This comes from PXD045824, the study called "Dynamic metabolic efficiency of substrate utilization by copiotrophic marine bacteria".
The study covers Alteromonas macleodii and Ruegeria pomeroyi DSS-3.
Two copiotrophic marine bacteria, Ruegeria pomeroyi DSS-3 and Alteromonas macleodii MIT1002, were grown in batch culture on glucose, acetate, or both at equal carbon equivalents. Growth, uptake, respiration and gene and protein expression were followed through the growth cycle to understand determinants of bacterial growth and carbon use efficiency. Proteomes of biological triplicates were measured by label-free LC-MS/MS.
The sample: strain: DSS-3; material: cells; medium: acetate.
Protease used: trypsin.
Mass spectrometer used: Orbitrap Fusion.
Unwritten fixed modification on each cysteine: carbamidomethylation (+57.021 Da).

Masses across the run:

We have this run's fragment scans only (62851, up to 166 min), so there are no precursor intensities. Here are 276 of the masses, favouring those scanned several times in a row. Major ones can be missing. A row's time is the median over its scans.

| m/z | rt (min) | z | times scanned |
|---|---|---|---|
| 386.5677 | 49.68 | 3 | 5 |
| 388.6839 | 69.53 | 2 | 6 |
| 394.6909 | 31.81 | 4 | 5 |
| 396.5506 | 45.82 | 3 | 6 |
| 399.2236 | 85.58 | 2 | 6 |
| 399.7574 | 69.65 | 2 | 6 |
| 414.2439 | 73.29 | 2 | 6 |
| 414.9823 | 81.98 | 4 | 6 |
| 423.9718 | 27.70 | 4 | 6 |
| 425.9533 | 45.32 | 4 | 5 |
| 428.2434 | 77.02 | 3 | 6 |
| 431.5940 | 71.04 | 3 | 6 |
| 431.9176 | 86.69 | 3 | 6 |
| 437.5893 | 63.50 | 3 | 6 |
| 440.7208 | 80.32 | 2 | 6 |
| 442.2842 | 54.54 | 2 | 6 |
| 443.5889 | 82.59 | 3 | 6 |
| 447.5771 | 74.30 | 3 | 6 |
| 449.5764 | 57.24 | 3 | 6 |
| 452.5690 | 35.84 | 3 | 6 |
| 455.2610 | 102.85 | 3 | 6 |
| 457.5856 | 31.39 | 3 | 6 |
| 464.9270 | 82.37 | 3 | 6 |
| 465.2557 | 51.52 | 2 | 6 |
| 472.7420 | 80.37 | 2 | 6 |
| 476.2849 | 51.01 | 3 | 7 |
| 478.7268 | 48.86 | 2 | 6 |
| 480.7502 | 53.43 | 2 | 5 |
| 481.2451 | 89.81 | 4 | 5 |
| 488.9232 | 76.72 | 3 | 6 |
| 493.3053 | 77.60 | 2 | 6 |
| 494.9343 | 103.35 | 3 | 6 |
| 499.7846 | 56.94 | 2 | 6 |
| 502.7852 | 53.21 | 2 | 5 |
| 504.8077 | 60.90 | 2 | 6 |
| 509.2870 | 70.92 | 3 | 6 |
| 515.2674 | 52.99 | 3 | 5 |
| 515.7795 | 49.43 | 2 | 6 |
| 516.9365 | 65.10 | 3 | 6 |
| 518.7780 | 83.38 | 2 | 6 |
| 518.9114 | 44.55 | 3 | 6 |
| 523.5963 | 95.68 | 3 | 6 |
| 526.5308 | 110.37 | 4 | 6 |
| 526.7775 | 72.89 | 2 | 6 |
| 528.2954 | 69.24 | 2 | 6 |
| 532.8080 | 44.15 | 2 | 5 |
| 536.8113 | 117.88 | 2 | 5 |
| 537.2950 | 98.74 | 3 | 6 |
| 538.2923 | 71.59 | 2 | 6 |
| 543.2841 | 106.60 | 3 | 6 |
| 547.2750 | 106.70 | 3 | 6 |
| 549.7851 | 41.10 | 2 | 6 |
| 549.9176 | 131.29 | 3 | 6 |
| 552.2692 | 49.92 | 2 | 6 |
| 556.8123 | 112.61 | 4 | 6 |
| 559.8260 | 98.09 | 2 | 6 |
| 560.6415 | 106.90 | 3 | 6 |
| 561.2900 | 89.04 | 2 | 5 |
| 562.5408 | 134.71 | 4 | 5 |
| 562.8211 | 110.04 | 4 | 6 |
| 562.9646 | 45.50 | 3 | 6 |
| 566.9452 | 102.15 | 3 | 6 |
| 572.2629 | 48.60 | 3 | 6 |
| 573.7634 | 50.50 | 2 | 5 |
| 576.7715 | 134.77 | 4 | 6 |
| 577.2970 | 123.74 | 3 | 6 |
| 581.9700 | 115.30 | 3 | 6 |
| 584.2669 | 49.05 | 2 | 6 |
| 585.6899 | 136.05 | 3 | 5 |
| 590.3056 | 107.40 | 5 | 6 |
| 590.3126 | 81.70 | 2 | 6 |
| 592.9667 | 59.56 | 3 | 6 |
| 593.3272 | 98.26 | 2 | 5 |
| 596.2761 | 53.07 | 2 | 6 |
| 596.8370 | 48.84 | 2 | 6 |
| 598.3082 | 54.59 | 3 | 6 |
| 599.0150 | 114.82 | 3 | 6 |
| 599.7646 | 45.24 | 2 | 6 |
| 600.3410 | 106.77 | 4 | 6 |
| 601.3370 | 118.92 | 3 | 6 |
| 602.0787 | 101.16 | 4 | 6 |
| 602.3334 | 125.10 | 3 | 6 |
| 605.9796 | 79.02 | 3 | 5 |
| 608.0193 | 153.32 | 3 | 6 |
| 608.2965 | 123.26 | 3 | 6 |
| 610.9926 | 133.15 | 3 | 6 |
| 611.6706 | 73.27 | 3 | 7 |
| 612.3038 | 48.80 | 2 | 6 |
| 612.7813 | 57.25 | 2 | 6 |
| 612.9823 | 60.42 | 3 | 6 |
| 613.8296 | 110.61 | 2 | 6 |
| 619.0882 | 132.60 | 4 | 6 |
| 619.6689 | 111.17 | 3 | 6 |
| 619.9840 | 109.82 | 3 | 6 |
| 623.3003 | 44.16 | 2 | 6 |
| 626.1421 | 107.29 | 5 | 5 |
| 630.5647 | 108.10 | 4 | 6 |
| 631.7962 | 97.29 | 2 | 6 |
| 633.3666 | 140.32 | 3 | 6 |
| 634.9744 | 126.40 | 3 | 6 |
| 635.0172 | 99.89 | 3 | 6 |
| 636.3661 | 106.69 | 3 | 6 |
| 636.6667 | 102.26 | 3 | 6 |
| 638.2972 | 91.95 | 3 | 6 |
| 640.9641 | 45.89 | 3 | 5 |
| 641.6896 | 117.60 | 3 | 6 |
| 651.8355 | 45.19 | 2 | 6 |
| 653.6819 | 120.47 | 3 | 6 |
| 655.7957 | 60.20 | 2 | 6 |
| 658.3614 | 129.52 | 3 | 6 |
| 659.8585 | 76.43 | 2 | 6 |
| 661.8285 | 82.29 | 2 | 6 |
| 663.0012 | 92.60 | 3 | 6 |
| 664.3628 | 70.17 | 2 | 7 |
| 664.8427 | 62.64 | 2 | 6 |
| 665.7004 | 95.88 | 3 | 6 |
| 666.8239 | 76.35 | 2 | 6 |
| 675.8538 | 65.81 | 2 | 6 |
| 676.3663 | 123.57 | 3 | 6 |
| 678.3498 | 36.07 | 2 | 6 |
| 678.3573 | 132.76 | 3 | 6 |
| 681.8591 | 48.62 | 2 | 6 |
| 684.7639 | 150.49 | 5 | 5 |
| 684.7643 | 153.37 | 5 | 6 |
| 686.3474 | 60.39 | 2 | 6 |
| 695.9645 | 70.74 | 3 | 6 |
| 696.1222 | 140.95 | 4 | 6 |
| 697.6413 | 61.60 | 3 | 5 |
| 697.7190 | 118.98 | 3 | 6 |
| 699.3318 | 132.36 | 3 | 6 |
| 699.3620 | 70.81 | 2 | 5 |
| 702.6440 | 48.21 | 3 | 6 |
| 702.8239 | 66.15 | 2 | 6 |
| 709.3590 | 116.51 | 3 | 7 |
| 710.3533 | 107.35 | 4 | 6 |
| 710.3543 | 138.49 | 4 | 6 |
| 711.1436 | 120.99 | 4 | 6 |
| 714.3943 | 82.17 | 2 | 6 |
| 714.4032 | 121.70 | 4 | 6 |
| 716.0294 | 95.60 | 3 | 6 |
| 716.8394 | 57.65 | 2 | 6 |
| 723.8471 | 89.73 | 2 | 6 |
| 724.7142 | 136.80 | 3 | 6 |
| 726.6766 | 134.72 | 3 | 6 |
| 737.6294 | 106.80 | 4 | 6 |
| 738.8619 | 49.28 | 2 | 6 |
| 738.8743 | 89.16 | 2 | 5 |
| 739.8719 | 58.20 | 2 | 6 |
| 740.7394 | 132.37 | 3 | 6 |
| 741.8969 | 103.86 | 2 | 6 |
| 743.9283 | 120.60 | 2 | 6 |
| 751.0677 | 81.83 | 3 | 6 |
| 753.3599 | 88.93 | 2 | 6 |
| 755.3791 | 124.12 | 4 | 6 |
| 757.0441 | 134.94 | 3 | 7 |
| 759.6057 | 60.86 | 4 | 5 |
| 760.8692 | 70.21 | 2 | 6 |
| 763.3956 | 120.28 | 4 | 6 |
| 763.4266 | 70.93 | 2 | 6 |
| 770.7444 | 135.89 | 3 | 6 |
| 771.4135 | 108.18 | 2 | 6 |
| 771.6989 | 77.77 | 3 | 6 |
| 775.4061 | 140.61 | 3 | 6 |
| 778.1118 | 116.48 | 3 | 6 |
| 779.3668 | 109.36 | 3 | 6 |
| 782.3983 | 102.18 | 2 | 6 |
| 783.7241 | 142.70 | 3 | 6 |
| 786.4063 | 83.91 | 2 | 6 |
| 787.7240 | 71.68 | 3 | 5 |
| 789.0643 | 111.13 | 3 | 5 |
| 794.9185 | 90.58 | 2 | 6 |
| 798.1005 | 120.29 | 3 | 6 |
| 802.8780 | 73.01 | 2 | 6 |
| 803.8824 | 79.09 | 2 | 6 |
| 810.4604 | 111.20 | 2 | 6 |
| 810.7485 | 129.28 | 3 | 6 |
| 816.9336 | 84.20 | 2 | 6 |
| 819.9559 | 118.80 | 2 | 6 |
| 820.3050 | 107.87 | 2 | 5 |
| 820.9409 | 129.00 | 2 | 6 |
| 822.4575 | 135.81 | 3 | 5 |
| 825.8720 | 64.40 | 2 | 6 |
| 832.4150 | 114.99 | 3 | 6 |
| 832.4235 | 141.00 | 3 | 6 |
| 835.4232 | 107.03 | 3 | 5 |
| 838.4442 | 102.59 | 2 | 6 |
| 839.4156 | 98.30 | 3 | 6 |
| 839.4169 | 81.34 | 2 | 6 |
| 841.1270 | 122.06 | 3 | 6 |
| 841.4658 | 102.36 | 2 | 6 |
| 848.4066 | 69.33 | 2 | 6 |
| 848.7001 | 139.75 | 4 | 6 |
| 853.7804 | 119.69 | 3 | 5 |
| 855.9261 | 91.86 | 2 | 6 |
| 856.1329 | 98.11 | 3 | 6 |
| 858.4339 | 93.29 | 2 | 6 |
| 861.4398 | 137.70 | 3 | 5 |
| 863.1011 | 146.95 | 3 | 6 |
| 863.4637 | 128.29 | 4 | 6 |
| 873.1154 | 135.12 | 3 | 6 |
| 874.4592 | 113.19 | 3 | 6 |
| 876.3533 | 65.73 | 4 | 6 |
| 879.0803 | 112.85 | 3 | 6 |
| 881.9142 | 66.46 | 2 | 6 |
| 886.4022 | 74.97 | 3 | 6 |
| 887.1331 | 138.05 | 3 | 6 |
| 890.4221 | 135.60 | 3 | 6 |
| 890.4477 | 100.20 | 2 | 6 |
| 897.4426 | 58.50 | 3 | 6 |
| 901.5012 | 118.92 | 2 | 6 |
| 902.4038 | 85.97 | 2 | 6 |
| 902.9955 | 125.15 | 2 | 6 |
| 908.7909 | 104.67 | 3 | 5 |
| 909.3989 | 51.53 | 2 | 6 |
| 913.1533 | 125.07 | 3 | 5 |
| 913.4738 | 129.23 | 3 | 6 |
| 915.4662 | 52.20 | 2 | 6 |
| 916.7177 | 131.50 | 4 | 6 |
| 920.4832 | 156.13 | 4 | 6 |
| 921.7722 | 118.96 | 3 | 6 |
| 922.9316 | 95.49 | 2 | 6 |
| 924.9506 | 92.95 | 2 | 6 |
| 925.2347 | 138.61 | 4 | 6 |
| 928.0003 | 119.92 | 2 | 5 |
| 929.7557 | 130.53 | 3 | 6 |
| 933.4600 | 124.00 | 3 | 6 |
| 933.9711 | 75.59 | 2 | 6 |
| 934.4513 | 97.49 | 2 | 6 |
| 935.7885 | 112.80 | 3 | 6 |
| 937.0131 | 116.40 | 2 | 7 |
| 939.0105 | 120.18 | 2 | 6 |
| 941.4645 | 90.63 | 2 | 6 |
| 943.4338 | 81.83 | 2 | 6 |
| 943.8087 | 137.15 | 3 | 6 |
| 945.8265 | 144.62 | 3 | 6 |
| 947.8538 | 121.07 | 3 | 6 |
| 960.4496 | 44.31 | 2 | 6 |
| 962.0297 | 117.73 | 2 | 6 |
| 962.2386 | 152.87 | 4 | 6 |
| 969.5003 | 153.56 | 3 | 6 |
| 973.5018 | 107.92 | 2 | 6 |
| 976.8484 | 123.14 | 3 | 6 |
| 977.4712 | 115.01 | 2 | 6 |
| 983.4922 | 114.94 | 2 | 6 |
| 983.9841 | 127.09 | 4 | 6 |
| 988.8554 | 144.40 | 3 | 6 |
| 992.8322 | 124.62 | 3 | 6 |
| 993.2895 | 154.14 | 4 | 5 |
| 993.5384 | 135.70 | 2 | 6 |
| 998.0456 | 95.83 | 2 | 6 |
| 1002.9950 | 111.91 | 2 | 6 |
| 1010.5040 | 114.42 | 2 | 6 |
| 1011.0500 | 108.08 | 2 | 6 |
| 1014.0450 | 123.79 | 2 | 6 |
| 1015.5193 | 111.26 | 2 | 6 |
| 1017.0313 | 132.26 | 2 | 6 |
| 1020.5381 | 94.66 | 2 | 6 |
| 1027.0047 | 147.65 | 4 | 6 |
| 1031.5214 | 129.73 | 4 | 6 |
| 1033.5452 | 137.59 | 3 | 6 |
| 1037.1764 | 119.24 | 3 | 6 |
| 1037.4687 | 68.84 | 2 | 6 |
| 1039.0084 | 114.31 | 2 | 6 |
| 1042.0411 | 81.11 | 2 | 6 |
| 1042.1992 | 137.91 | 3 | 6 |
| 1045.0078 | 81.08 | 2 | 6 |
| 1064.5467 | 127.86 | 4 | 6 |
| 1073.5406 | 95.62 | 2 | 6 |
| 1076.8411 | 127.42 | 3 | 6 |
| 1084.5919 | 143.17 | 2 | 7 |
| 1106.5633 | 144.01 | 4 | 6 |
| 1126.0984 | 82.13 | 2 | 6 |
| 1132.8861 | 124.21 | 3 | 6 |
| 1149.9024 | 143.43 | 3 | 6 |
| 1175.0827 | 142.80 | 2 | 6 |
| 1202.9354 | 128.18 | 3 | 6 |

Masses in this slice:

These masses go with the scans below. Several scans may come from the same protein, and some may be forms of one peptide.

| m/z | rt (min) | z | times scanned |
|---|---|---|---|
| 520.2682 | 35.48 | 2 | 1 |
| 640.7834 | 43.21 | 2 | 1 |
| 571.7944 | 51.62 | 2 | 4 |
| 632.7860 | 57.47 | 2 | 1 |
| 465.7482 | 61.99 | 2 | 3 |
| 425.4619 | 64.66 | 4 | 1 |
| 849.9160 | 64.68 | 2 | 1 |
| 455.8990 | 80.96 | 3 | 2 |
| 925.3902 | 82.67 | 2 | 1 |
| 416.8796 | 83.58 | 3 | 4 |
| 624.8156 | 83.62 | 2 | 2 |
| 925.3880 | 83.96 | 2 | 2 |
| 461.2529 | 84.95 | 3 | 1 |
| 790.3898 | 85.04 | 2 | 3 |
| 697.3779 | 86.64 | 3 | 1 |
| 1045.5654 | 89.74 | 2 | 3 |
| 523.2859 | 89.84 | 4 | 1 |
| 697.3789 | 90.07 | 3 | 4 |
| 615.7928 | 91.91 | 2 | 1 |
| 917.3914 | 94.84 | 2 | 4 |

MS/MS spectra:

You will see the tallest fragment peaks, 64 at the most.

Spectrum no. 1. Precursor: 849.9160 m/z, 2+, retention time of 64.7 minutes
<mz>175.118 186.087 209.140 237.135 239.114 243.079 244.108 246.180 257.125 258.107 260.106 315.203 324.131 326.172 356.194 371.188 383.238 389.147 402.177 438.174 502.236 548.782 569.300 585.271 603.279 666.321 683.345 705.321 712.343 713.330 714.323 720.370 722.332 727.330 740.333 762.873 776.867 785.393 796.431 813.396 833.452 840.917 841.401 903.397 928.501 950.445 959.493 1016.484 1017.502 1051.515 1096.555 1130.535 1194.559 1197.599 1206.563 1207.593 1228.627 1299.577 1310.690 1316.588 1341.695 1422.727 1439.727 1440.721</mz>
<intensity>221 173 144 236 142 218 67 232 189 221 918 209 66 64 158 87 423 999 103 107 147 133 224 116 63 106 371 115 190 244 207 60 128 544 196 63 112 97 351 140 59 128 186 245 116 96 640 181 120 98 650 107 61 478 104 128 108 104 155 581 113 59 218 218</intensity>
Peptide call: MQELTHYINGEHVK
Confidence in the match: 0.99
Annotation:
y2 246.180
y3 383.238
y5 569.300
y6 683.345
y7 796.431
y8 959.493
y9 1096.555
y9++ 548.782
y10 1197.599
y11 1310.690
y12 1439.727
y12++ 720.370
b2 260.106
b3 389.147
b4 502.236
b5 603.279
b6 740.333
b7 903.397
b8 1016.484
b9 1130.535
b11 1316.588
b12++ 727.330
b13++ 776.867
y6-NH3 666.321
b2-NH3 243.079
b5-H2O 585.271
b6-H2O 722.332
b11-NH3 1299.577
a6 712.343
precursor-H2O++ 840.917
precursor-NH3++ 841.401
int. HV-CO 209.140
int. HV 237.135
int. TH 239.114
int. QE 258.107
int. GEH 324.131
int. THY 402.177
int. NGEH 438.174
y12 isotope 1440.721

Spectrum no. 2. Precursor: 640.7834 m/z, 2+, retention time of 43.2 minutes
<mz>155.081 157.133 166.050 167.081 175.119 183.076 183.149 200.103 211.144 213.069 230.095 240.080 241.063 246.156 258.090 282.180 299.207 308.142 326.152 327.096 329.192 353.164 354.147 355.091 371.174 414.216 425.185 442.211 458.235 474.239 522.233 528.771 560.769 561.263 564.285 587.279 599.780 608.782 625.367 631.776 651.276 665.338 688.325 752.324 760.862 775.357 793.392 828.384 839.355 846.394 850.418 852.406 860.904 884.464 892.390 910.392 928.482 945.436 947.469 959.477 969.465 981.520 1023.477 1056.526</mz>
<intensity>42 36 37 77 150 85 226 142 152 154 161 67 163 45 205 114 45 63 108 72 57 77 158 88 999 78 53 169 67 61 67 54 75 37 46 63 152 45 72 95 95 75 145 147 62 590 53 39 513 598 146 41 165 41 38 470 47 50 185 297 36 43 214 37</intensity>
Peptide call: CPLASTEEM[Oxidation]AR
Confidence in the match: 0.99
Annotation:
y1 175.119
y2 246.156
y4 522.233
y5 651.276
y6 752.324
y7 839.355
y8 910.392
y9 1023.477
y10++ 560.769
b2 258.090
b3 371.174
b4 442.211
y3-CH4SO 329.192
y4-CH4SO 458.235
y5-CH4SO 587.279
y6-CH4SO 688.325
y7-CH4SO 775.357
y8-CH4SO 846.394
y8-H2O 892.390
y9-CH4SO 959.477
y10-CH4SO 1056.526
y10-CH4SO++ 528.771
b2-H2O 240.080
b3-H2O 353.164
a2 230.095
a4 414.216
precursor-CH4SO++ 608.782
precursor-H2O++ 631.776
int. PL-CO 183.149
int. PL 211.144
int. PLA 282.180
Probably mixed in: AQAESRDNTPGGATFNGAR/3 at m/z 640.64, with b2 200.103, y5 564.285, y6 665.338, y8 793.392, y9 850.418, y10 947.469

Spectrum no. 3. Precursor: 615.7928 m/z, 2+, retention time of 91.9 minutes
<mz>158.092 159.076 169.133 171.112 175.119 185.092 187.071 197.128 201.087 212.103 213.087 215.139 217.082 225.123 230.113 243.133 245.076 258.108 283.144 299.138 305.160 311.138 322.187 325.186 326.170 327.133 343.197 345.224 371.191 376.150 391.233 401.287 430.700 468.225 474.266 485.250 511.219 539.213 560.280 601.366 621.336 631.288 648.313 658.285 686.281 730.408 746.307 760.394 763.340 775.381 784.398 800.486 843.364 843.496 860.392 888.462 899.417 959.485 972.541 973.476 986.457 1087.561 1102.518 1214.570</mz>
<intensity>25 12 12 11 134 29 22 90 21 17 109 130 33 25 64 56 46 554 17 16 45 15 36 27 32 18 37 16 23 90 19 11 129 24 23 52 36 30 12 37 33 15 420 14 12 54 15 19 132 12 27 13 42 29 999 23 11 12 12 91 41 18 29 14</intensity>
Peptide call: GAELPDYYFR
Confidence in the match: 0.99
Annotation:
y1 175.119
y2 322.187
y3 485.250
y4 648.313
y5 763.340
y6 860.392
y6++ 430.700
y7 973.476
y8 1102.518
b3 258.108
b4 371.191
y1-NH3 158.092
y2-NH3 305.160
y3-NH3 468.225
y4-NH3 631.288
y5-NH3 746.307
y6-NH3 843.364
a3 230.113
a4 343.197
int. PD-CO 185.092
int. AE 201.087
int. PD 213.087
int. YF-CO 283.144
int. YY-CO 299.138
int. YF 311.138
int. LPD 326.170
int. YY 327.133
int. PDY 376.150
int. PDYY 539.213
int. PDYYF 686.281
Probably mixed in: EISDYFEAVR/2 at m/z 614.80, with b2 243.133, y3 345.224, y4 474.266, y5 621.336, y6 784.398, y8 986.457

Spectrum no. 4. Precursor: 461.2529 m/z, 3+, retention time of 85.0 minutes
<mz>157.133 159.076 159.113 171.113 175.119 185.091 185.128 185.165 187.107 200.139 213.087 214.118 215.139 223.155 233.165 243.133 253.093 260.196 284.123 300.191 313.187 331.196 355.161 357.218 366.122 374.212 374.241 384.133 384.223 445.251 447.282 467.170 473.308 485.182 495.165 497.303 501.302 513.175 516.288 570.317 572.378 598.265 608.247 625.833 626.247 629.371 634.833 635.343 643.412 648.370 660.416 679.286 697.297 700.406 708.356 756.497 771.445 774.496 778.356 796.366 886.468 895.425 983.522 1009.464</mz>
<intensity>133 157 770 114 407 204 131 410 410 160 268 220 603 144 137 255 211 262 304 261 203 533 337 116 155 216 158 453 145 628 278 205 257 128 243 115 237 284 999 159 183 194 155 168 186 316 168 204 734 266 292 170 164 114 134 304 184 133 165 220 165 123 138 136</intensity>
Peptide call: IEMDHIAVVNIK
Confidence in the match: 0.99
Annotation:
y2 260.196
y3 374.241
y4 473.308
y5 572.378
y6 643.412
y7 756.497
y8++ 447.282
y10++ 570.317
y11++ 634.833
b2 243.133
y3-NH3 357.218
y11-H2O++ 625.833
b5-H2O 608.247
a2 215.139
int. VVN 313.187
int. MDH 384.133
int. AVVN 384.223
int. EMDH 513.175
Probably mixed in: SVLVPDAAIAAAQR/3 at m/z 461.26, with y1 175.119, b2 187.107, b3 300.191, y3 374.212, y4 445.251, y5 516.288, y6 629.371, y7 700.406, y8 771.445, y9 886.468, y10 983.522

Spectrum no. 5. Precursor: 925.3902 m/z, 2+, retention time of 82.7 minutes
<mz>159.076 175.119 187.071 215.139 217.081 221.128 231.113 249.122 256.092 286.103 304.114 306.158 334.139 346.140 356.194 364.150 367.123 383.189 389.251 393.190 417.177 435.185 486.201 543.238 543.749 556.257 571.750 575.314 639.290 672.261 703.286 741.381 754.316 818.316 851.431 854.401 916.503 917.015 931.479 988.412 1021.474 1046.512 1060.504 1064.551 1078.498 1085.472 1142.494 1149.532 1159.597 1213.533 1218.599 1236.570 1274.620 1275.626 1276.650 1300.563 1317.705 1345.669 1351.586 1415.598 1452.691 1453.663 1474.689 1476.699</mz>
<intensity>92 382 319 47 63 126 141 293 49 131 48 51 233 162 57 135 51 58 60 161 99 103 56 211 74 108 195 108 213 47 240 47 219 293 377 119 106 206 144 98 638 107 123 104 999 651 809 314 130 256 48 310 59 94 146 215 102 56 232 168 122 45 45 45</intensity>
Peptide call: GEFTDSAGPGIDM[Oxidation]YSMR
Confidence in the match: 0.99
Annotation:
y1 175.119
y2 306.158
y3 393.190
y4 556.257
y5 703.286
y6 818.316
y8 988.412
y9 1085.472
y9++ 543.238
y10 1142.494
y10++ 571.750
y11 1213.533
y12 1300.563
y13 1415.598
b2 187.071
b3 334.139
b4 435.185
y5-CH4SO 639.290
y6-CH4SO 754.316
y8-NH3++ 486.201
y9-CH4SO 1021.474
y10-CH4SO 1078.498
y11-CH4SO 1149.532
y12-CH4SO 1236.570
y13-CH4SO 1351.586
b4-H2O 417.177
a2 159.076
int. TD 217.081
int. FT-CO 221.128
int. FT-H2O 231.113
int. FT 249.122
int. TDS-H2O 286.103
int. TDS 304.114
int. FTD-H2O 346.140
int. FTD 364.150
int. PGID 383.189

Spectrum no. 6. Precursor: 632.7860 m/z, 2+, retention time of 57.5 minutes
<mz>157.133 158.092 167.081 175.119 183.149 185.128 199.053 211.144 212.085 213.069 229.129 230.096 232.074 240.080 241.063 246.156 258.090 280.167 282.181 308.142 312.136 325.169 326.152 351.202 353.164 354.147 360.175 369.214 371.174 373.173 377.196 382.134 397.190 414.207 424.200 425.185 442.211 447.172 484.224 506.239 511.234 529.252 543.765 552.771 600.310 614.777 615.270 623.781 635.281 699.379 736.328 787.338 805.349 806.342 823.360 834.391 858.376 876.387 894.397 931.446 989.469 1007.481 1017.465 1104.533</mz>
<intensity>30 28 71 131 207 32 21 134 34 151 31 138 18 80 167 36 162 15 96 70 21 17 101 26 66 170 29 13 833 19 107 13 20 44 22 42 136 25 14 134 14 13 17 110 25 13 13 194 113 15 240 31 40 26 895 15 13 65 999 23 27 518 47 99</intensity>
Relative to scan 2, this peptide measures about 15.99 Da lighter. Recurring here: that scan's b2, b3, b4, y1 and y2. Moved by the same mass: scan 2's y4 to 506.239, y5 to 635.281, y6 to 736.328, y7 to 823.360, y8 to 894.397.
Peptide call: CPLASTEEMAR
Confidence in the match: 0.99
Annotation:
y1 175.119
y2 246.156
y3 377.196
y4 506.239
y5 635.281
y6 736.328
y7 823.360
y8 894.397
y9 1007.481
y10 1104.533
y10++ 552.771
b2 258.090
b3 371.174
b4 442.211
y1-NH3 158.092
y2-NH3 229.129
y7-H2O 805.349
y8-H2O 876.387
y9-H2O 989.469
y10-H2O++ 543.765
b2-H2O 240.080
b3-H2O 353.164
b4-H2O 424.200
b5-H2O 511.234
a2 230.096
precursor-H2O++ 623.781
int. LA-CO 157.133
int. PL-CO 183.149
int. LA 185.128
int. PL 211.144
int. PLA 282.181
int. PLAS 369.214
int. STEE 447.172

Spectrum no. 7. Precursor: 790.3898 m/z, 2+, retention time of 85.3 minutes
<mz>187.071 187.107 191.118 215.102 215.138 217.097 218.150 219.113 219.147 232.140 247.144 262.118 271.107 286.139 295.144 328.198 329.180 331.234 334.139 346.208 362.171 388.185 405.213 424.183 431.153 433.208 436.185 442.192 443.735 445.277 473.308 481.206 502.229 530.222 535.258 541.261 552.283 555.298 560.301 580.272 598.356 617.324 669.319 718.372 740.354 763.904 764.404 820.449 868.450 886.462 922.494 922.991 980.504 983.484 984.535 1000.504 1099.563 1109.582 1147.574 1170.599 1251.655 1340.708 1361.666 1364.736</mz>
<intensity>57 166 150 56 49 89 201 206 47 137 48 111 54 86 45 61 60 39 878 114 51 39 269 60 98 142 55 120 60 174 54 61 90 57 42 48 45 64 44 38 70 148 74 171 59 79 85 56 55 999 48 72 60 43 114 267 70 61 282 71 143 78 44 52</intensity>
Peptide call: FADVFNPATGDVQAK
Confidence in the match: 0.99
Annotation:
y2 218.150
y3 346.208
y4 445.277
y5 560.301
y6 617.324
y7 718.372
y9 886.462
y9++ 443.735
y10 1000.504
y11 1147.574
y13 1361.666
b2 219.113
b3 334.139
b4 433.208
b5 580.272
y3-H2O 328.198
y3-NH3 329.180
y9-H2O 868.450
y10-NH3 983.484
a2 191.118
a4 405.213
a5 552.283
int. AD 187.071
int. DV-CO 187.107
int. DV 215.102
int. VF 247.144
int. FN 262.118
int. ADV 286.139
int. DVF 362.171
int. PATGD 442.192
int. PATGDV 541.261

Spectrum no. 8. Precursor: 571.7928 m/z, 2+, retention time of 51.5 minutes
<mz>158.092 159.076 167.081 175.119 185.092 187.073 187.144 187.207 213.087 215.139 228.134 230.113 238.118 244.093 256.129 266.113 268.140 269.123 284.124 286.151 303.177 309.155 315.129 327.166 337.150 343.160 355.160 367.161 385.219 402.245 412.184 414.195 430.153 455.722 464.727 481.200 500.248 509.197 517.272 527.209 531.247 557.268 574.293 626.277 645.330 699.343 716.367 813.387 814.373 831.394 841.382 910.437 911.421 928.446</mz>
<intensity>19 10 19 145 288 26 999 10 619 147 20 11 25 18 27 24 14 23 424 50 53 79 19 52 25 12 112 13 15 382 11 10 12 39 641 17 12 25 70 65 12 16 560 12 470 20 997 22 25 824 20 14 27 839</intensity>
Peptide call: TLPDAAGDVQR
Confidence in the match: 0.99
Annotation:
y1 175.119
y2 303.177
y3 402.245
y4 517.272
y5 574.293
y6 645.330
y7 716.367
y8 831.394
y9 928.446
y9++ 464.727
b2 215.139
y1-NH3 158.092
y2-NH3 286.151
y3-NH3 385.219
y4-NH3 500.248
y5-NH3 557.268
y7-NH3 699.343
y8-H2O 813.387
y8-NH3 814.373
y9-H2O 910.437
y9-NH3 911.421
y9-H2O++ 455.722
a2 187.144
int. PD-CO 185.092
int. PD 213.087
int. VQ 228.134
int. AGD 244.093
int. PDA 284.124
int. DAAG 315.129
int. DVQ 343.160
int. PDAA 355.160
int. PDAAG 412.184
int. PDAAGD 527.209

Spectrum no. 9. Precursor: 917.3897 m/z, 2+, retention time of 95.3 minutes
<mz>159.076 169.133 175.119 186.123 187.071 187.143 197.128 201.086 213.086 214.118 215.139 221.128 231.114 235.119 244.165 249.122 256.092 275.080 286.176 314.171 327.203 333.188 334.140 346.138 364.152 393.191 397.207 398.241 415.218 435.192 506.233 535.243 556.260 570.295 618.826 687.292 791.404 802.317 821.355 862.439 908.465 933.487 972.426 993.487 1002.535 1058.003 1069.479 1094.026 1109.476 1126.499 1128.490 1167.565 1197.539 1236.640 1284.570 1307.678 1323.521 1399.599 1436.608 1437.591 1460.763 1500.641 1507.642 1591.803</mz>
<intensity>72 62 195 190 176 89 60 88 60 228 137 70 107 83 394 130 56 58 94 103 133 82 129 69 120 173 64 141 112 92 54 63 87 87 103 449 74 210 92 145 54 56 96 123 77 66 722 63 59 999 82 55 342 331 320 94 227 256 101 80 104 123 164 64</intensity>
Compared with scan 5, this peptide measures about 16.00 Da lighter. Shared peaks include that scan's b2, b3, b4, y1, y3 and y4. Moved by the same mass, divided by the ion's charge: that scan's y5 to 687.292, y6 to 802.317, y8 to 972.426, y9 to 1069.479, y9++ to 535.243.
Peptide call: GEFTDSAGPGIDMYSMR
Confidence in the match: 0.99
Annotation:
y1 175.119
y3 393.191
y4 556.260
y5 687.292
y6 802.317
y8 972.426
y9 1069.479
y9++ 535.243
y10 1126.499
y11 1197.539
y12 1284.570
y13 1399.599
y14 1500.641
b2 187.071
b3 334.140
b4 435.192
y10-NH3 1109.476
a2 159.076
int. FT-CO 221.128
int. FT-H2O 231.114
int. FT 249.122
int. FTD-H2O 346.138
int. FTD 364.152
Probably mixed in: TLAELAPHEAATLAAMPK/2 at m/z 917.99, with b2 215.139, y2 244.165, b3 286.176, b4 415.218, y12 1236.640, y13 1307.678, b15 1460.763, b16 1591.803

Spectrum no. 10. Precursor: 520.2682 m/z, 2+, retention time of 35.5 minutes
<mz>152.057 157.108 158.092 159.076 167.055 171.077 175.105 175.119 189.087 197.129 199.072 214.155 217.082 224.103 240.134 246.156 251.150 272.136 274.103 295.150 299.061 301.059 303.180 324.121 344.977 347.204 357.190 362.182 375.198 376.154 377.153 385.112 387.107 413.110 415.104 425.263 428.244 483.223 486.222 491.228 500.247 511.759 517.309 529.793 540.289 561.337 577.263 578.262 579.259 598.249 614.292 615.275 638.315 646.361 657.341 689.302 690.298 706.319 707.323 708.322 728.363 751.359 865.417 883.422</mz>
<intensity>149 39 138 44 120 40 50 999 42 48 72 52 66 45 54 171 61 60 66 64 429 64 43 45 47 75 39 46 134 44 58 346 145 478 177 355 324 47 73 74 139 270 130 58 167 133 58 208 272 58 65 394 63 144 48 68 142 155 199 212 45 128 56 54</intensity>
Peptide call: RDIDDIHR
Confidence in the match: 0.99
Annotation:
y1 175.119
y3 425.263
y4 540.289
y7 883.422
b2 272.136
b4 500.247
b5 615.275
b6 728.363
b7 865.417
y1-H2O 157.108
y1-NH3 158.092
y2-NH3 295.150
b4-NH3 483.223
b5-NH3 598.249
precursor-NH3++ 511.759

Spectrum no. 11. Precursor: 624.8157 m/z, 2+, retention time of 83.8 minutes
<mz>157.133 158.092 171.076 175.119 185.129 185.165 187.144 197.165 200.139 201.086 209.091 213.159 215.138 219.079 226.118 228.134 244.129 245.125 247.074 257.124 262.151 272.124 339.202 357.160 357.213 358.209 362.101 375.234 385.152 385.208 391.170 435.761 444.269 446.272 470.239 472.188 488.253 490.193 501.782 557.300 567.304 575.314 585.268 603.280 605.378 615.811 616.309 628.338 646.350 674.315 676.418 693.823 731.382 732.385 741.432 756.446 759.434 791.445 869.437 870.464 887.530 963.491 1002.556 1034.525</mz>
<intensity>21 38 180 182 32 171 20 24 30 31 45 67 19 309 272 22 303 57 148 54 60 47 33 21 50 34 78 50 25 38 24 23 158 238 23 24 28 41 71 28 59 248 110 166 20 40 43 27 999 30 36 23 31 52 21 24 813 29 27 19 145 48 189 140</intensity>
Peptide call: DMDKLAEALSR
Confidence in the match: 0.99
Annotation:
y1 175.119
y2 262.151
y3 375.234
y4 446.272
y5 575.314
y6 646.350
y7 759.434
y8 887.530
y8++ 444.269
y9 1002.556
y9++ 501.782
y10++ 567.304
b2 247.074
b3 362.101
b4 490.193
b5 603.280
b6 674.315
y1-NH3 158.092
y2-NH3 245.125
y3-NH3 358.209
y5-H2O 557.300
y6-H2O 628.338
b4-H2O 472.188
b5-H2O 585.268
a2 219.079
precursor-H2O++ 615.811
int. LA-CO 157.133
int. LA 185.129
int. AE 201.086
int. DK 244.129
int. AEA 272.124
int. DKL 357.213
int. LAEA 385.208
int. MDKL 488.253
precursor-H2O++ isotope 616.309

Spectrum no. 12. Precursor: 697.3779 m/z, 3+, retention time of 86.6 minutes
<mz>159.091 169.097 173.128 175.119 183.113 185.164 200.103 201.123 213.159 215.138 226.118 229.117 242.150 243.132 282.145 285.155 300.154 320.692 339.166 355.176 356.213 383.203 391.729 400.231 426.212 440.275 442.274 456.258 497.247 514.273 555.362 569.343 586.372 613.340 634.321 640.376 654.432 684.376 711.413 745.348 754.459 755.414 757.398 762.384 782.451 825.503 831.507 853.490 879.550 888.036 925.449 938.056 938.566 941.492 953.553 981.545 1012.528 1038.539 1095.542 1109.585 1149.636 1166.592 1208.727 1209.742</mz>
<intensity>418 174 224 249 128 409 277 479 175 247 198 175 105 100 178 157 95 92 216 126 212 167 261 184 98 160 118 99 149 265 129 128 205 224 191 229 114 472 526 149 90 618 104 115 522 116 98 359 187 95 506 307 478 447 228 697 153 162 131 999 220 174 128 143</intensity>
Peptide call: RAVEIAAAAQPAWAAVNPQR
Confidence in the match: 0.99
Annotation:
y1 175.119
y3 400.231
y4 514.273
y5 613.340
y6 684.376
y7 755.414
y8 941.492
y9 1012.528
y10 1109.585
b4 456.258
b5 569.343
b6 640.376
b6++ 320.692
b7 711.413
b7++ 356.213
b8 782.451
b8++ 391.729
b9 853.490
b10 981.545
b12 1149.636
y3-NH3 383.203
y4-NH3 497.247
a8 754.459
a10 953.553
int. PA 169.097
int. AQ 200.103
int. VE-CO 201.123
int. EI-CO 215.138
int. QP 226.118
int. VE 229.117
int. AAV 242.150
int. EI 243.132
int. AVE-H2O 282.145
int. AVN 285.155
int. AVE 300.154
int. PAW 355.176
int. PAWA 426.212
immonium W 159.091

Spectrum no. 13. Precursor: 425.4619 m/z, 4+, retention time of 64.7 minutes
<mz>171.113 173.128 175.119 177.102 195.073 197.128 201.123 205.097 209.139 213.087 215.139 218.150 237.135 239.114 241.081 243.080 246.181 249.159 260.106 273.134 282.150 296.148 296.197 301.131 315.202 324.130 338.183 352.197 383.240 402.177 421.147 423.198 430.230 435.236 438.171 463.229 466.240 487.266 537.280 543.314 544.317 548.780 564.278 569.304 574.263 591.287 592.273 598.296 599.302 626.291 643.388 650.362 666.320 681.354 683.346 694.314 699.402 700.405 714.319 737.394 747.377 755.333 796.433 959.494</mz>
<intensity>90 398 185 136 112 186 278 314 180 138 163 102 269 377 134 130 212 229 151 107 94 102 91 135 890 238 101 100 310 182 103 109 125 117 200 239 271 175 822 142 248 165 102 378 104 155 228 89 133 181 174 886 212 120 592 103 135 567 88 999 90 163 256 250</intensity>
Same neutral mass as scan 1, at another charge and at about the same time. The peaks in common include that scan's b2, y2, y3, y5, y6, y7, y8 and y9++.
Peptide call: MQELTHYINGEHVK
Confidence in the match: 0.99
Annotation:
y2 246.181
y3 383.240
y5 569.304
y6 683.346
y7 796.433
y8 959.494
y9++ 548.780
y10++ 599.302
b2 260.106
y6-NH3 666.320
b2-NH3 243.080
Probably mixed in: LSLAQYR/2 at m/z 425.74, with y1 175.119, b2 201.123, y2 338.183, y3 466.240, y4 537.280, y5 650.362, y6 737.394

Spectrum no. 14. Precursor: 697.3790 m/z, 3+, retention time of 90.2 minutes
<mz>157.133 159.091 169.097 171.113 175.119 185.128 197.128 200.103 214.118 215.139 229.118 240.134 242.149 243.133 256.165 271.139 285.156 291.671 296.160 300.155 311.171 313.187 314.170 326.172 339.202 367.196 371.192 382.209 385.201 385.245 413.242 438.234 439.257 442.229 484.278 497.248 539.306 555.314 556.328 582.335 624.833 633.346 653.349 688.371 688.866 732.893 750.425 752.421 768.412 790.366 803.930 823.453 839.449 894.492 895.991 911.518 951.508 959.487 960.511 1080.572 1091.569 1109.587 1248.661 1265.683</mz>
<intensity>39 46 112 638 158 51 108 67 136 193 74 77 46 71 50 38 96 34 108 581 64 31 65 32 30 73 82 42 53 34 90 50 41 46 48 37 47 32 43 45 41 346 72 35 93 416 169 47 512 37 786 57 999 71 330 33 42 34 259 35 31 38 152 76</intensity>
Peptide call: AVEIAAAAQPAWAAVNPQRR
Confidence in the match: 0.99
Annotation:
y1 175.119
y4 556.328
y8 911.518
y11 1265.683
y11++ 633.346
y13++ 732.893
y14++ 768.412
y15++ 803.930
y16++ 839.449
y17++ 895.991
y18++ 960.511
b2 171.113
b3 300.155
b4 413.242
b5 484.278
b6 555.314
y4-NH3 539.306
y5-NH3 653.349
y6-NH3 752.421
y7-NH3 823.453
y8-NH3 894.492
y9-NH3 1080.572
y11-NH3 1248.661
y11-NH3++ 624.833
y12-NH3++ 688.866
y18-H2O++ 951.508
a4 385.245
int. IA-CO 157.133
int. PA 169.097
int. IA 185.128
int. AQ 200.103
int. VN 214.118
int. EI-CO 215.139
int. VE 229.118
int. AAV 242.149
int. EI 243.133
int. IAA 256.165
int. AAQ 271.139
int. AVN 285.156
int. EIA-H2O 296.160
int. VNP 311.171
int. EIA 314.170
int. AVNP 382.209
int. PAWAA 497.248
immonium W 159.091

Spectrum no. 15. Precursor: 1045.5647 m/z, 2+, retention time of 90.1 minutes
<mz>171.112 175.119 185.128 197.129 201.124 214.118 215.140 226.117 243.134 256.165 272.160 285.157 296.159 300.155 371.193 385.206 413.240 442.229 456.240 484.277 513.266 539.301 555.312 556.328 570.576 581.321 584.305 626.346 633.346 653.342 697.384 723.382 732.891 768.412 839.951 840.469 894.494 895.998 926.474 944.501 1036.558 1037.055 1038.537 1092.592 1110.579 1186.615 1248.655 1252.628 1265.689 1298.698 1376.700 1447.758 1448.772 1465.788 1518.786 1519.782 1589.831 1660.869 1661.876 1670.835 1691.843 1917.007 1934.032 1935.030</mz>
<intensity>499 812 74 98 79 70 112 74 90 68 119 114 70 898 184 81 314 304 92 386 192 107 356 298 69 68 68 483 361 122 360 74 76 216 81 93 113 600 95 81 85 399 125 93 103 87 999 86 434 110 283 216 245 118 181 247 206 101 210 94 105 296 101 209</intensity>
Same neutral mass as scan 14, at another charge and at about the same time. Recurring here: scan 14's b6, y1, y4, y11, y11++, y13++, y14++ and y17++.
Peptide call: AVEIAAAAQPAWAAVNPQRR
Confidence in the match: 0.99
Annotation:
y1 175.119
y4 556.328
y7 840.469
y11 1265.689
y11++ 633.346
y13++ 732.891
y14++ 768.412
y17++ 895.998
b2 171.112
b3 300.155
b4 413.240
b5 484.277
b6 555.312
b7 626.346
b8 697.384
y4-NH3 539.301
y5-NH3 653.342
y8-NH3 894.494
y11-NH3 1248.655
y12-NH3 1376.700
y13-NH3 1447.758
y14-NH3 1518.786
y15-NH3 1589.831
y16-NH3 1660.869
a3 272.160
precursor-H2O++ 1036.558
precursor-NH3++ 1037.055
int. IA 185.128
int. VN 214.118
int. EI-CO 215.140
int. QP 226.117
int. EI 243.134
int. IAA 256.165
int. AVN 285.157
int. EIAA 385.206
y13-NH3 isotope 1448.772
y14-NH3 isotope 1519.782

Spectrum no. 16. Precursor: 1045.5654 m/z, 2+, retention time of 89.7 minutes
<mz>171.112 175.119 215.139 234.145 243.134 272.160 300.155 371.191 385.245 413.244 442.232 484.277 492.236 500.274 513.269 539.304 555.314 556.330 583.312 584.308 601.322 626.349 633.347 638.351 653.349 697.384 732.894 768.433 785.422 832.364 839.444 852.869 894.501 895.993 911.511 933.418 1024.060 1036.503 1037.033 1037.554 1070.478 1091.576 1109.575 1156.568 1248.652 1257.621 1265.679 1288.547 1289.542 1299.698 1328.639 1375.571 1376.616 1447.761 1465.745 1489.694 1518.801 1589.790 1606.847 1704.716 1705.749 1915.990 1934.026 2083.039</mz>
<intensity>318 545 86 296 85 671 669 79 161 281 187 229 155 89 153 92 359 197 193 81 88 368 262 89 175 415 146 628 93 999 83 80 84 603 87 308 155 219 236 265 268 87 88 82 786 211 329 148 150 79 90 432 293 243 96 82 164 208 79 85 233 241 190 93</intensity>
The same neutral mass as scan 14, at another charge and at about the same time. The peaks in common include scan 14's y1, y4, y8, y11, y11++, y13++, y16++ and y17++.
Peptide call: AVEIAAAAQPAWAAVNPQRR
Confidence in the match: 0.99
Annotation:
y1 175.119
y4 556.330
y8 911.511
y11 1265.679
y11++ 633.347
y13++ 732.894
y15 1606.847
y16++ 839.444
y17++ 895.993
b2 171.112
b3 300.155
b4 413.244
b5 484.277
b6 555.314
b7 626.349
b8 697.384
b19 1915.990
y4-NH3 539.304
y5-NH3 653.349
y8-NH3 894.501
y11-NH3 1248.652
y13-NH3 1447.761
y14-NH3 1518.801
a3 272.160
a4 385.245
precursor-NH3++ 1037.033
int. EI-CO 215.139
int. EI 243.134

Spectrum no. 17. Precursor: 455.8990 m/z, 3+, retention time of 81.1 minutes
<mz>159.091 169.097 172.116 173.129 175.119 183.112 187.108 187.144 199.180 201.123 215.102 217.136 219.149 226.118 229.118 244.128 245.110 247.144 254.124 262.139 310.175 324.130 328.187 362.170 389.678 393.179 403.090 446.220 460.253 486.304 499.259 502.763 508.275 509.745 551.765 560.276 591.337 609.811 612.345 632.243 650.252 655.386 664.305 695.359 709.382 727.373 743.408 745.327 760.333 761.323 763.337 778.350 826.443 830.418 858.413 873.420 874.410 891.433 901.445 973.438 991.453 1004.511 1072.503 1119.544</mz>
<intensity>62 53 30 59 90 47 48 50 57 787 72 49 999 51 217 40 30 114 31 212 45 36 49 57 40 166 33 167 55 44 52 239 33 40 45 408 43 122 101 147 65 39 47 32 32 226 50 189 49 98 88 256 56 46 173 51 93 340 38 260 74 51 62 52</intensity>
Peptide call: FVDLLNRDMDK
Confidence in the match: 0.99
Annotation:
y2 262.139
y3 393.179
y5 664.305
y6 778.350
y6++ 389.678
y7 891.433
y7++ 446.220
y8 1004.511
y8++ 502.763
y9 1119.544
y9++ 560.276
y10++ 609.811
b2 247.144
b3 362.170
y2-H2O 244.128
y2-NH3 245.110
y6-H2O 760.333
y6-NH3 761.323
y7-H2O 873.420
y7-NH3 874.410
y9-NH3++ 551.765
a2 219.149
int. VD-CO 187.108
int. DL-CO 201.123
int. VD 215.102
int. DL 229.118
int. VDL 328.187
int. LNRD 499.259

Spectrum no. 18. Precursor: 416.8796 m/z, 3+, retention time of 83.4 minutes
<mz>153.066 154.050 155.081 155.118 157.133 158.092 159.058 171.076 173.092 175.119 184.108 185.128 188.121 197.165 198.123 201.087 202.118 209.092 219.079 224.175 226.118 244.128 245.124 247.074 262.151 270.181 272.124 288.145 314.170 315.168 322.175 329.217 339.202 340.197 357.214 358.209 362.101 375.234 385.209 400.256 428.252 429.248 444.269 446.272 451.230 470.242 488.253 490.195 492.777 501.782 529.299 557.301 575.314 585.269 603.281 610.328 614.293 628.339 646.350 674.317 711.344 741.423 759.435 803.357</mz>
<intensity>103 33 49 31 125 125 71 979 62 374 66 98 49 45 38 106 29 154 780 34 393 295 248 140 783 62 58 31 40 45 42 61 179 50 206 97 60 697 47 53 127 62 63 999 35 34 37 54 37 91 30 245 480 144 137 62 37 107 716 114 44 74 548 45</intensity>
The same neutral mass as scan 11, at another charge and at about the same time. Shared peaks include that scan's y2, y3, y4, y5, y6, y7, y8++ and y9++.
Peptide call: DMDKLAEALSR
Confidence in the match: 0.99
Annotation:
y1 175.119
y2 262.151
y3 375.234
y3++ 188.121
y4 446.272
y5 575.314
y6 646.350
y7 759.435
y8++ 444.269
y9++ 501.782
b2 247.074
b3 362.101
b4 490.195
b5 603.281
b6 674.317
b7 803.357
y1-NH3 158.092
y2-NH3 245.124
y3-NH3 358.209
y4-NH3 429.248
y5-H2O 557.301
y6-H2O 628.339
y6-NH3++ 315.168
y7-H2O 741.423
y9-H2O++ 492.777
b5-H2O 585.269
a2 219.079
int. LA-CO 157.133
int. AE-CO 173.092
int. LA 185.128
int. AE 201.087
int. DK 244.128
int. AEA 272.124
int. LAE 314.170
int. DKL 357.214
int. LAEA 385.209
int. DKLA 428.252
int. MDKL 488.253

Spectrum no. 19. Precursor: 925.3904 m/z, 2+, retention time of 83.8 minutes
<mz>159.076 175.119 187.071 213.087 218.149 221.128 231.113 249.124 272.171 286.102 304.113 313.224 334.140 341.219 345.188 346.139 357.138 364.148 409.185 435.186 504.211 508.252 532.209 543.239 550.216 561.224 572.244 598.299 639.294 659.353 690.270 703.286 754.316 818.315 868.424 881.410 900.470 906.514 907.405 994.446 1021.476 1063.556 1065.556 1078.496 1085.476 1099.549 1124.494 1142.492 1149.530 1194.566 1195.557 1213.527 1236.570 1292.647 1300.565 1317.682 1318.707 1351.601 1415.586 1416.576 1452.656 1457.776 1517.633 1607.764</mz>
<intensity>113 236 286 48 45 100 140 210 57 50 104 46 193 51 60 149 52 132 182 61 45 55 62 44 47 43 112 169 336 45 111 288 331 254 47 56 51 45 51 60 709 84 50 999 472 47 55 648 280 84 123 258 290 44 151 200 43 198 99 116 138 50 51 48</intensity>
Same precursor as scan 5. A modification may sit on another residue here, which would move the fragments between the two sites. Recurring here: that scan's y5, y6, y9, y9++, y10, y11, y12 and y13.
Peptide call: GEFTDSAGPGIDMYSM[Oxidation]R
Confidence in the match: 0.99
Annotation:
y1 175.119
y3 409.185
y4 572.244
y5 703.286
y6 818.315
y9 1085.476
y9++ 543.239
y10 1142.492
y11 1213.527
y12 1300.565
y13 1415.586
b2 187.071
b3 334.140
b4 435.186
b5 550.216
y3-CH4SO 345.188
y4-CH4SO 508.252
y5-CH4SO 639.294
y6-CH4SO 754.316
y9-CH4SO 1021.476
y10-CH4SO 1078.496
y10-H2O 1124.494
y11-CH4SO 1149.530
y12-CH4SO 1236.570
b5-H2O 532.209
b7-H2O 690.270
a2 159.076
int. TDS-H2O 286.102
int. TDS 304.113
int. FTD-H2O 346.139
int. FTD 364.148

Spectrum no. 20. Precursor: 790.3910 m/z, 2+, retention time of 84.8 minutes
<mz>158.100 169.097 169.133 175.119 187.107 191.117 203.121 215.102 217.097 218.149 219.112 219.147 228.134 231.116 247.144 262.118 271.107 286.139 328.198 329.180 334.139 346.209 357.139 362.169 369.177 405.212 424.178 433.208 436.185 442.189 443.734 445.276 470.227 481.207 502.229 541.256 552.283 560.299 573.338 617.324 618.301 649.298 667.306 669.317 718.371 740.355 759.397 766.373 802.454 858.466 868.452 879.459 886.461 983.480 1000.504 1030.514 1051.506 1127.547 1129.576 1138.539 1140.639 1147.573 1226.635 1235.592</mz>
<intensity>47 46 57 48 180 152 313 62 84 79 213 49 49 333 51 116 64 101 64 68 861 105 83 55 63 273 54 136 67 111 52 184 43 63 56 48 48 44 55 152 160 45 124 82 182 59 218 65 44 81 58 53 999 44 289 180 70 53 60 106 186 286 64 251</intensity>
Same precursor as scan 7. The peaks in common include scan 7's y4, y5, y6, y7, y9, y9++, y10 and y11.
Peptide call: FADVFNPATGDVQAK
Confidence in the match: 0.99
Annotation:
y2 218.149
y3 346.209
y4 445.276
y5 560.299
y6 617.324
y7 718.371
y9 886.461
y9++ 443.734
y10 1000.504
y11 1147.573
b2 219.112
b3 334.139
b4 433.208
y3-H2O 328.198
y3-NH3 329.180
y9-H2O 868.452
y10-NH3 983.480
a2 191.117
a4 405.212
int. PA 169.097
int. DV-CO 187.107
int. DV 215.102
int. VF-CO 219.147
int. VQ 228.134
int. VF 247.144
int. FN 262.118
int. ADV 286.139
int. DVF 362.169
int. PATGD 442.189
Probably mixed in: ISYINAHGTSTPVGDVGEVEAVR/3 at m/z 791.07, with y1 175.119, y5 573.338, y7 759.397, y8 858.466, y10 1030.514, y11 1129.576, y12 1226.635

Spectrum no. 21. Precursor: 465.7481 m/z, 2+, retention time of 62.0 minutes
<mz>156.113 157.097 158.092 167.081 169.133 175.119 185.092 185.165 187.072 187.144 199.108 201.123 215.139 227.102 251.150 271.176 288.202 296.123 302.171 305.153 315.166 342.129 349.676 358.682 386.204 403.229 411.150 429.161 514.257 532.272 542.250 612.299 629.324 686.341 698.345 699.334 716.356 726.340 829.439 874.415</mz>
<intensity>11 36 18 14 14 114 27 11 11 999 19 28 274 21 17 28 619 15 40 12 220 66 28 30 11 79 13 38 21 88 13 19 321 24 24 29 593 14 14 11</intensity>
Peptide call: TLSPEDLR
Confidence in the match: 0.99
Annotation:
y1 175.119
y2 288.202
y3 403.229
y4 532.272
y5 629.324
y5++ 315.166
y6 716.356
y6++ 358.682
y7 829.439
b2 215.139
b3 302.171
y1-NH3 158.092
y2-NH3 271.176
y3-NH3 386.204
y4-H2O 514.257
y5-NH3 612.299
y6-H2O 698.345
y6-NH3 699.334
y6-H2O++ 349.676
a2 187.144
int. SP-CO 157.097
int. SP-H2O 167.081
int. SP 185.092
int. PE-CO 199.108
int. LS 201.123
int. PE 227.102
int. PED 342.129
int. SPED 429.161

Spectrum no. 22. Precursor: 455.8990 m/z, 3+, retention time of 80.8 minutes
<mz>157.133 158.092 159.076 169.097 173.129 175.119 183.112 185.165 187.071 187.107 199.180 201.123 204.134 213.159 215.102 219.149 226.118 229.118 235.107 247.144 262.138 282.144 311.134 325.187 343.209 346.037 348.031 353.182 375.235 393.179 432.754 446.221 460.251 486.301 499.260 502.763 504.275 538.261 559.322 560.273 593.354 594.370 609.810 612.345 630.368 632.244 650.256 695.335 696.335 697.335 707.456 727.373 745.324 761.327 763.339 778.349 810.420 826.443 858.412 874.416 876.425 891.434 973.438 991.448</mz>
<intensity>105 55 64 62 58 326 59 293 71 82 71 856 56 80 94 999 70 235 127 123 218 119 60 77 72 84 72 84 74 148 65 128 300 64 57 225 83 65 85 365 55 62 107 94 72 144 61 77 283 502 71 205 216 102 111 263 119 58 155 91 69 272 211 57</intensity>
The same precursor as scan 17 and at about the same time. The peaks in common include that scan's y2, y3, y6, y7, y7++, y8++, y9++ and y10++.
Peptide call: FVDLLNRDMDK
Confidence in the match: 0.99
Annotation:
y2 262.138
y3 393.179
y6 778.349
y7 891.434
y7++ 446.221
y8++ 502.763
y9++ 560.273
y10++ 609.810
b2 247.144
y6-NH3 761.327
a2 219.149
int. LNRD 499.260

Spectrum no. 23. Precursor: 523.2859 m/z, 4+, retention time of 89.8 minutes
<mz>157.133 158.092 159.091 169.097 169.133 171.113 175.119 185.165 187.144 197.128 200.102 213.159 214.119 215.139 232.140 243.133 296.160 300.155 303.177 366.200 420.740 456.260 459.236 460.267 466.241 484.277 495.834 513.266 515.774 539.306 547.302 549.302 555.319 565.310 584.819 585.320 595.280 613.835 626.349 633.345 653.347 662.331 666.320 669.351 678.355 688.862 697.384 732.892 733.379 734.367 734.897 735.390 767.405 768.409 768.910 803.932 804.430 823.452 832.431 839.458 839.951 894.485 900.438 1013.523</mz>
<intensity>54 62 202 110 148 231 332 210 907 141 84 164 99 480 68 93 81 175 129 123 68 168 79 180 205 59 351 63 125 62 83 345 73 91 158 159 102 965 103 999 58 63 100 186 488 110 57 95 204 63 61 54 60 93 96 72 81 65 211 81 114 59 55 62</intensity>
Same neutral mass as scan 15, in a different charge state and at about the same time. Recurring here: scan 15's b5, b6, b7, b8, y1, y11++, y13++ and y14++.
Peptide call: AVEIAAAAQPAWAAVNPQRR
Confidence in the match: 0.99
Annotation:
y1 175.119
y7++ 420.740
y8++ 456.260
y9++ 549.302
y10++ 584.819
y11++ 633.345
y13++ 732.892
y14++ 768.409
y15++ 803.932
y16++ 839.458
b2 171.113
b3 300.155
b5 484.277
b6 555.319
b7 626.349
b8 697.384
y1-NH3 158.092
y4-NH3 539.306
y5-NH3 653.347
y7-NH3 823.452
y8-NH3 894.485
y12-NH3++ 688.862
int. AAA 214.119
immonium W 159.091
y10++ isotope 585.320
y14++ isotope 768.910
y15++ isotope 804.430

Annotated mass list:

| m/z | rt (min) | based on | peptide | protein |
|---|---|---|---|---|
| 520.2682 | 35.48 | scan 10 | RDIDDIHR | Uncharacterized protein (Q5LTZ7) |
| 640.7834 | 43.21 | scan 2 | CPLASTEEM[Oxidation]AR | mmsA |
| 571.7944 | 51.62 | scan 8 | TLPDAAGDVQR | mmsA |
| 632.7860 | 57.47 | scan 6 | CPLASTEEMAR | mmsA |
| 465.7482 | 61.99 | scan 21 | TLSPEDLR | Uncharacterized protein (Q5LTZ7) |
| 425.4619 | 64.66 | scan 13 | MQELTHYINGEHVK | mmsA |
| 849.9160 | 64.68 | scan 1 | MQELTHYINGEHVK | mmsA |
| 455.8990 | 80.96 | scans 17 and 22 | FVDLLNRDMDK | mmsA |
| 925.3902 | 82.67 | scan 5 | GEFTDSAGPGIDM[Oxidation]YSMR | mmsA |
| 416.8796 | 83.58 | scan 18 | DMDKLAEALSR | mmsA |
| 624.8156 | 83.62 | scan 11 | DMDKLAEALSR | mmsA |
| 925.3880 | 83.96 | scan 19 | GEFTDSAGPGIDMYSM[Oxidation]R | mmsA |
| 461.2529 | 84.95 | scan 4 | IEMDHIAVVNIK | Uncharacterized protein (Q5LTZ7) |
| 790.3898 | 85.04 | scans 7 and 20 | FADVFNPATGDVQAK | mmsA |
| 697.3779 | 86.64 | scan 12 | RAVEIAAAAQPAWAAVNPQR | mmsA |
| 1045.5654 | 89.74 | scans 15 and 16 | AVEIAAAAQPAWAAVNPQRR | mmsA |
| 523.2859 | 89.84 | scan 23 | AVEIAAAAQPAWAAVNPQRR | mmsA |
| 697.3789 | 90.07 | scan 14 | AVEIAAAAQPAWAAVNPQRR | mmsA |
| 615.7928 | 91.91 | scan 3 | GAELPDYYFR | Uncharacterized protein (Q5LTZ7) |
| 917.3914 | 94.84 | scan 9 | GEFTDSAGPGIDMYSMR | mmsA |

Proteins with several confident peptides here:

- Scans 1, 2, 5, 6, 7, 8, 9, 11, 12, 13, 14, 15, 16, 17, 18, 19, 20, 22 and 23: 9 peptides of methylmalonate-semialdehyde dehydrogenase (CoA acylating) (mmsA, Q5LRC6). These scans cover residues 1-14, 20-65, 72-89, 94-104 and 121-137 of its 499 residues.
- Scans 3, 4, 10 and 21: 4 peptides of Uncharacterized protein (SPO1263, Q5LTZ7). These scans cover residues 2-11, 31-42, 53-60 and 76-83 of its 133 residues.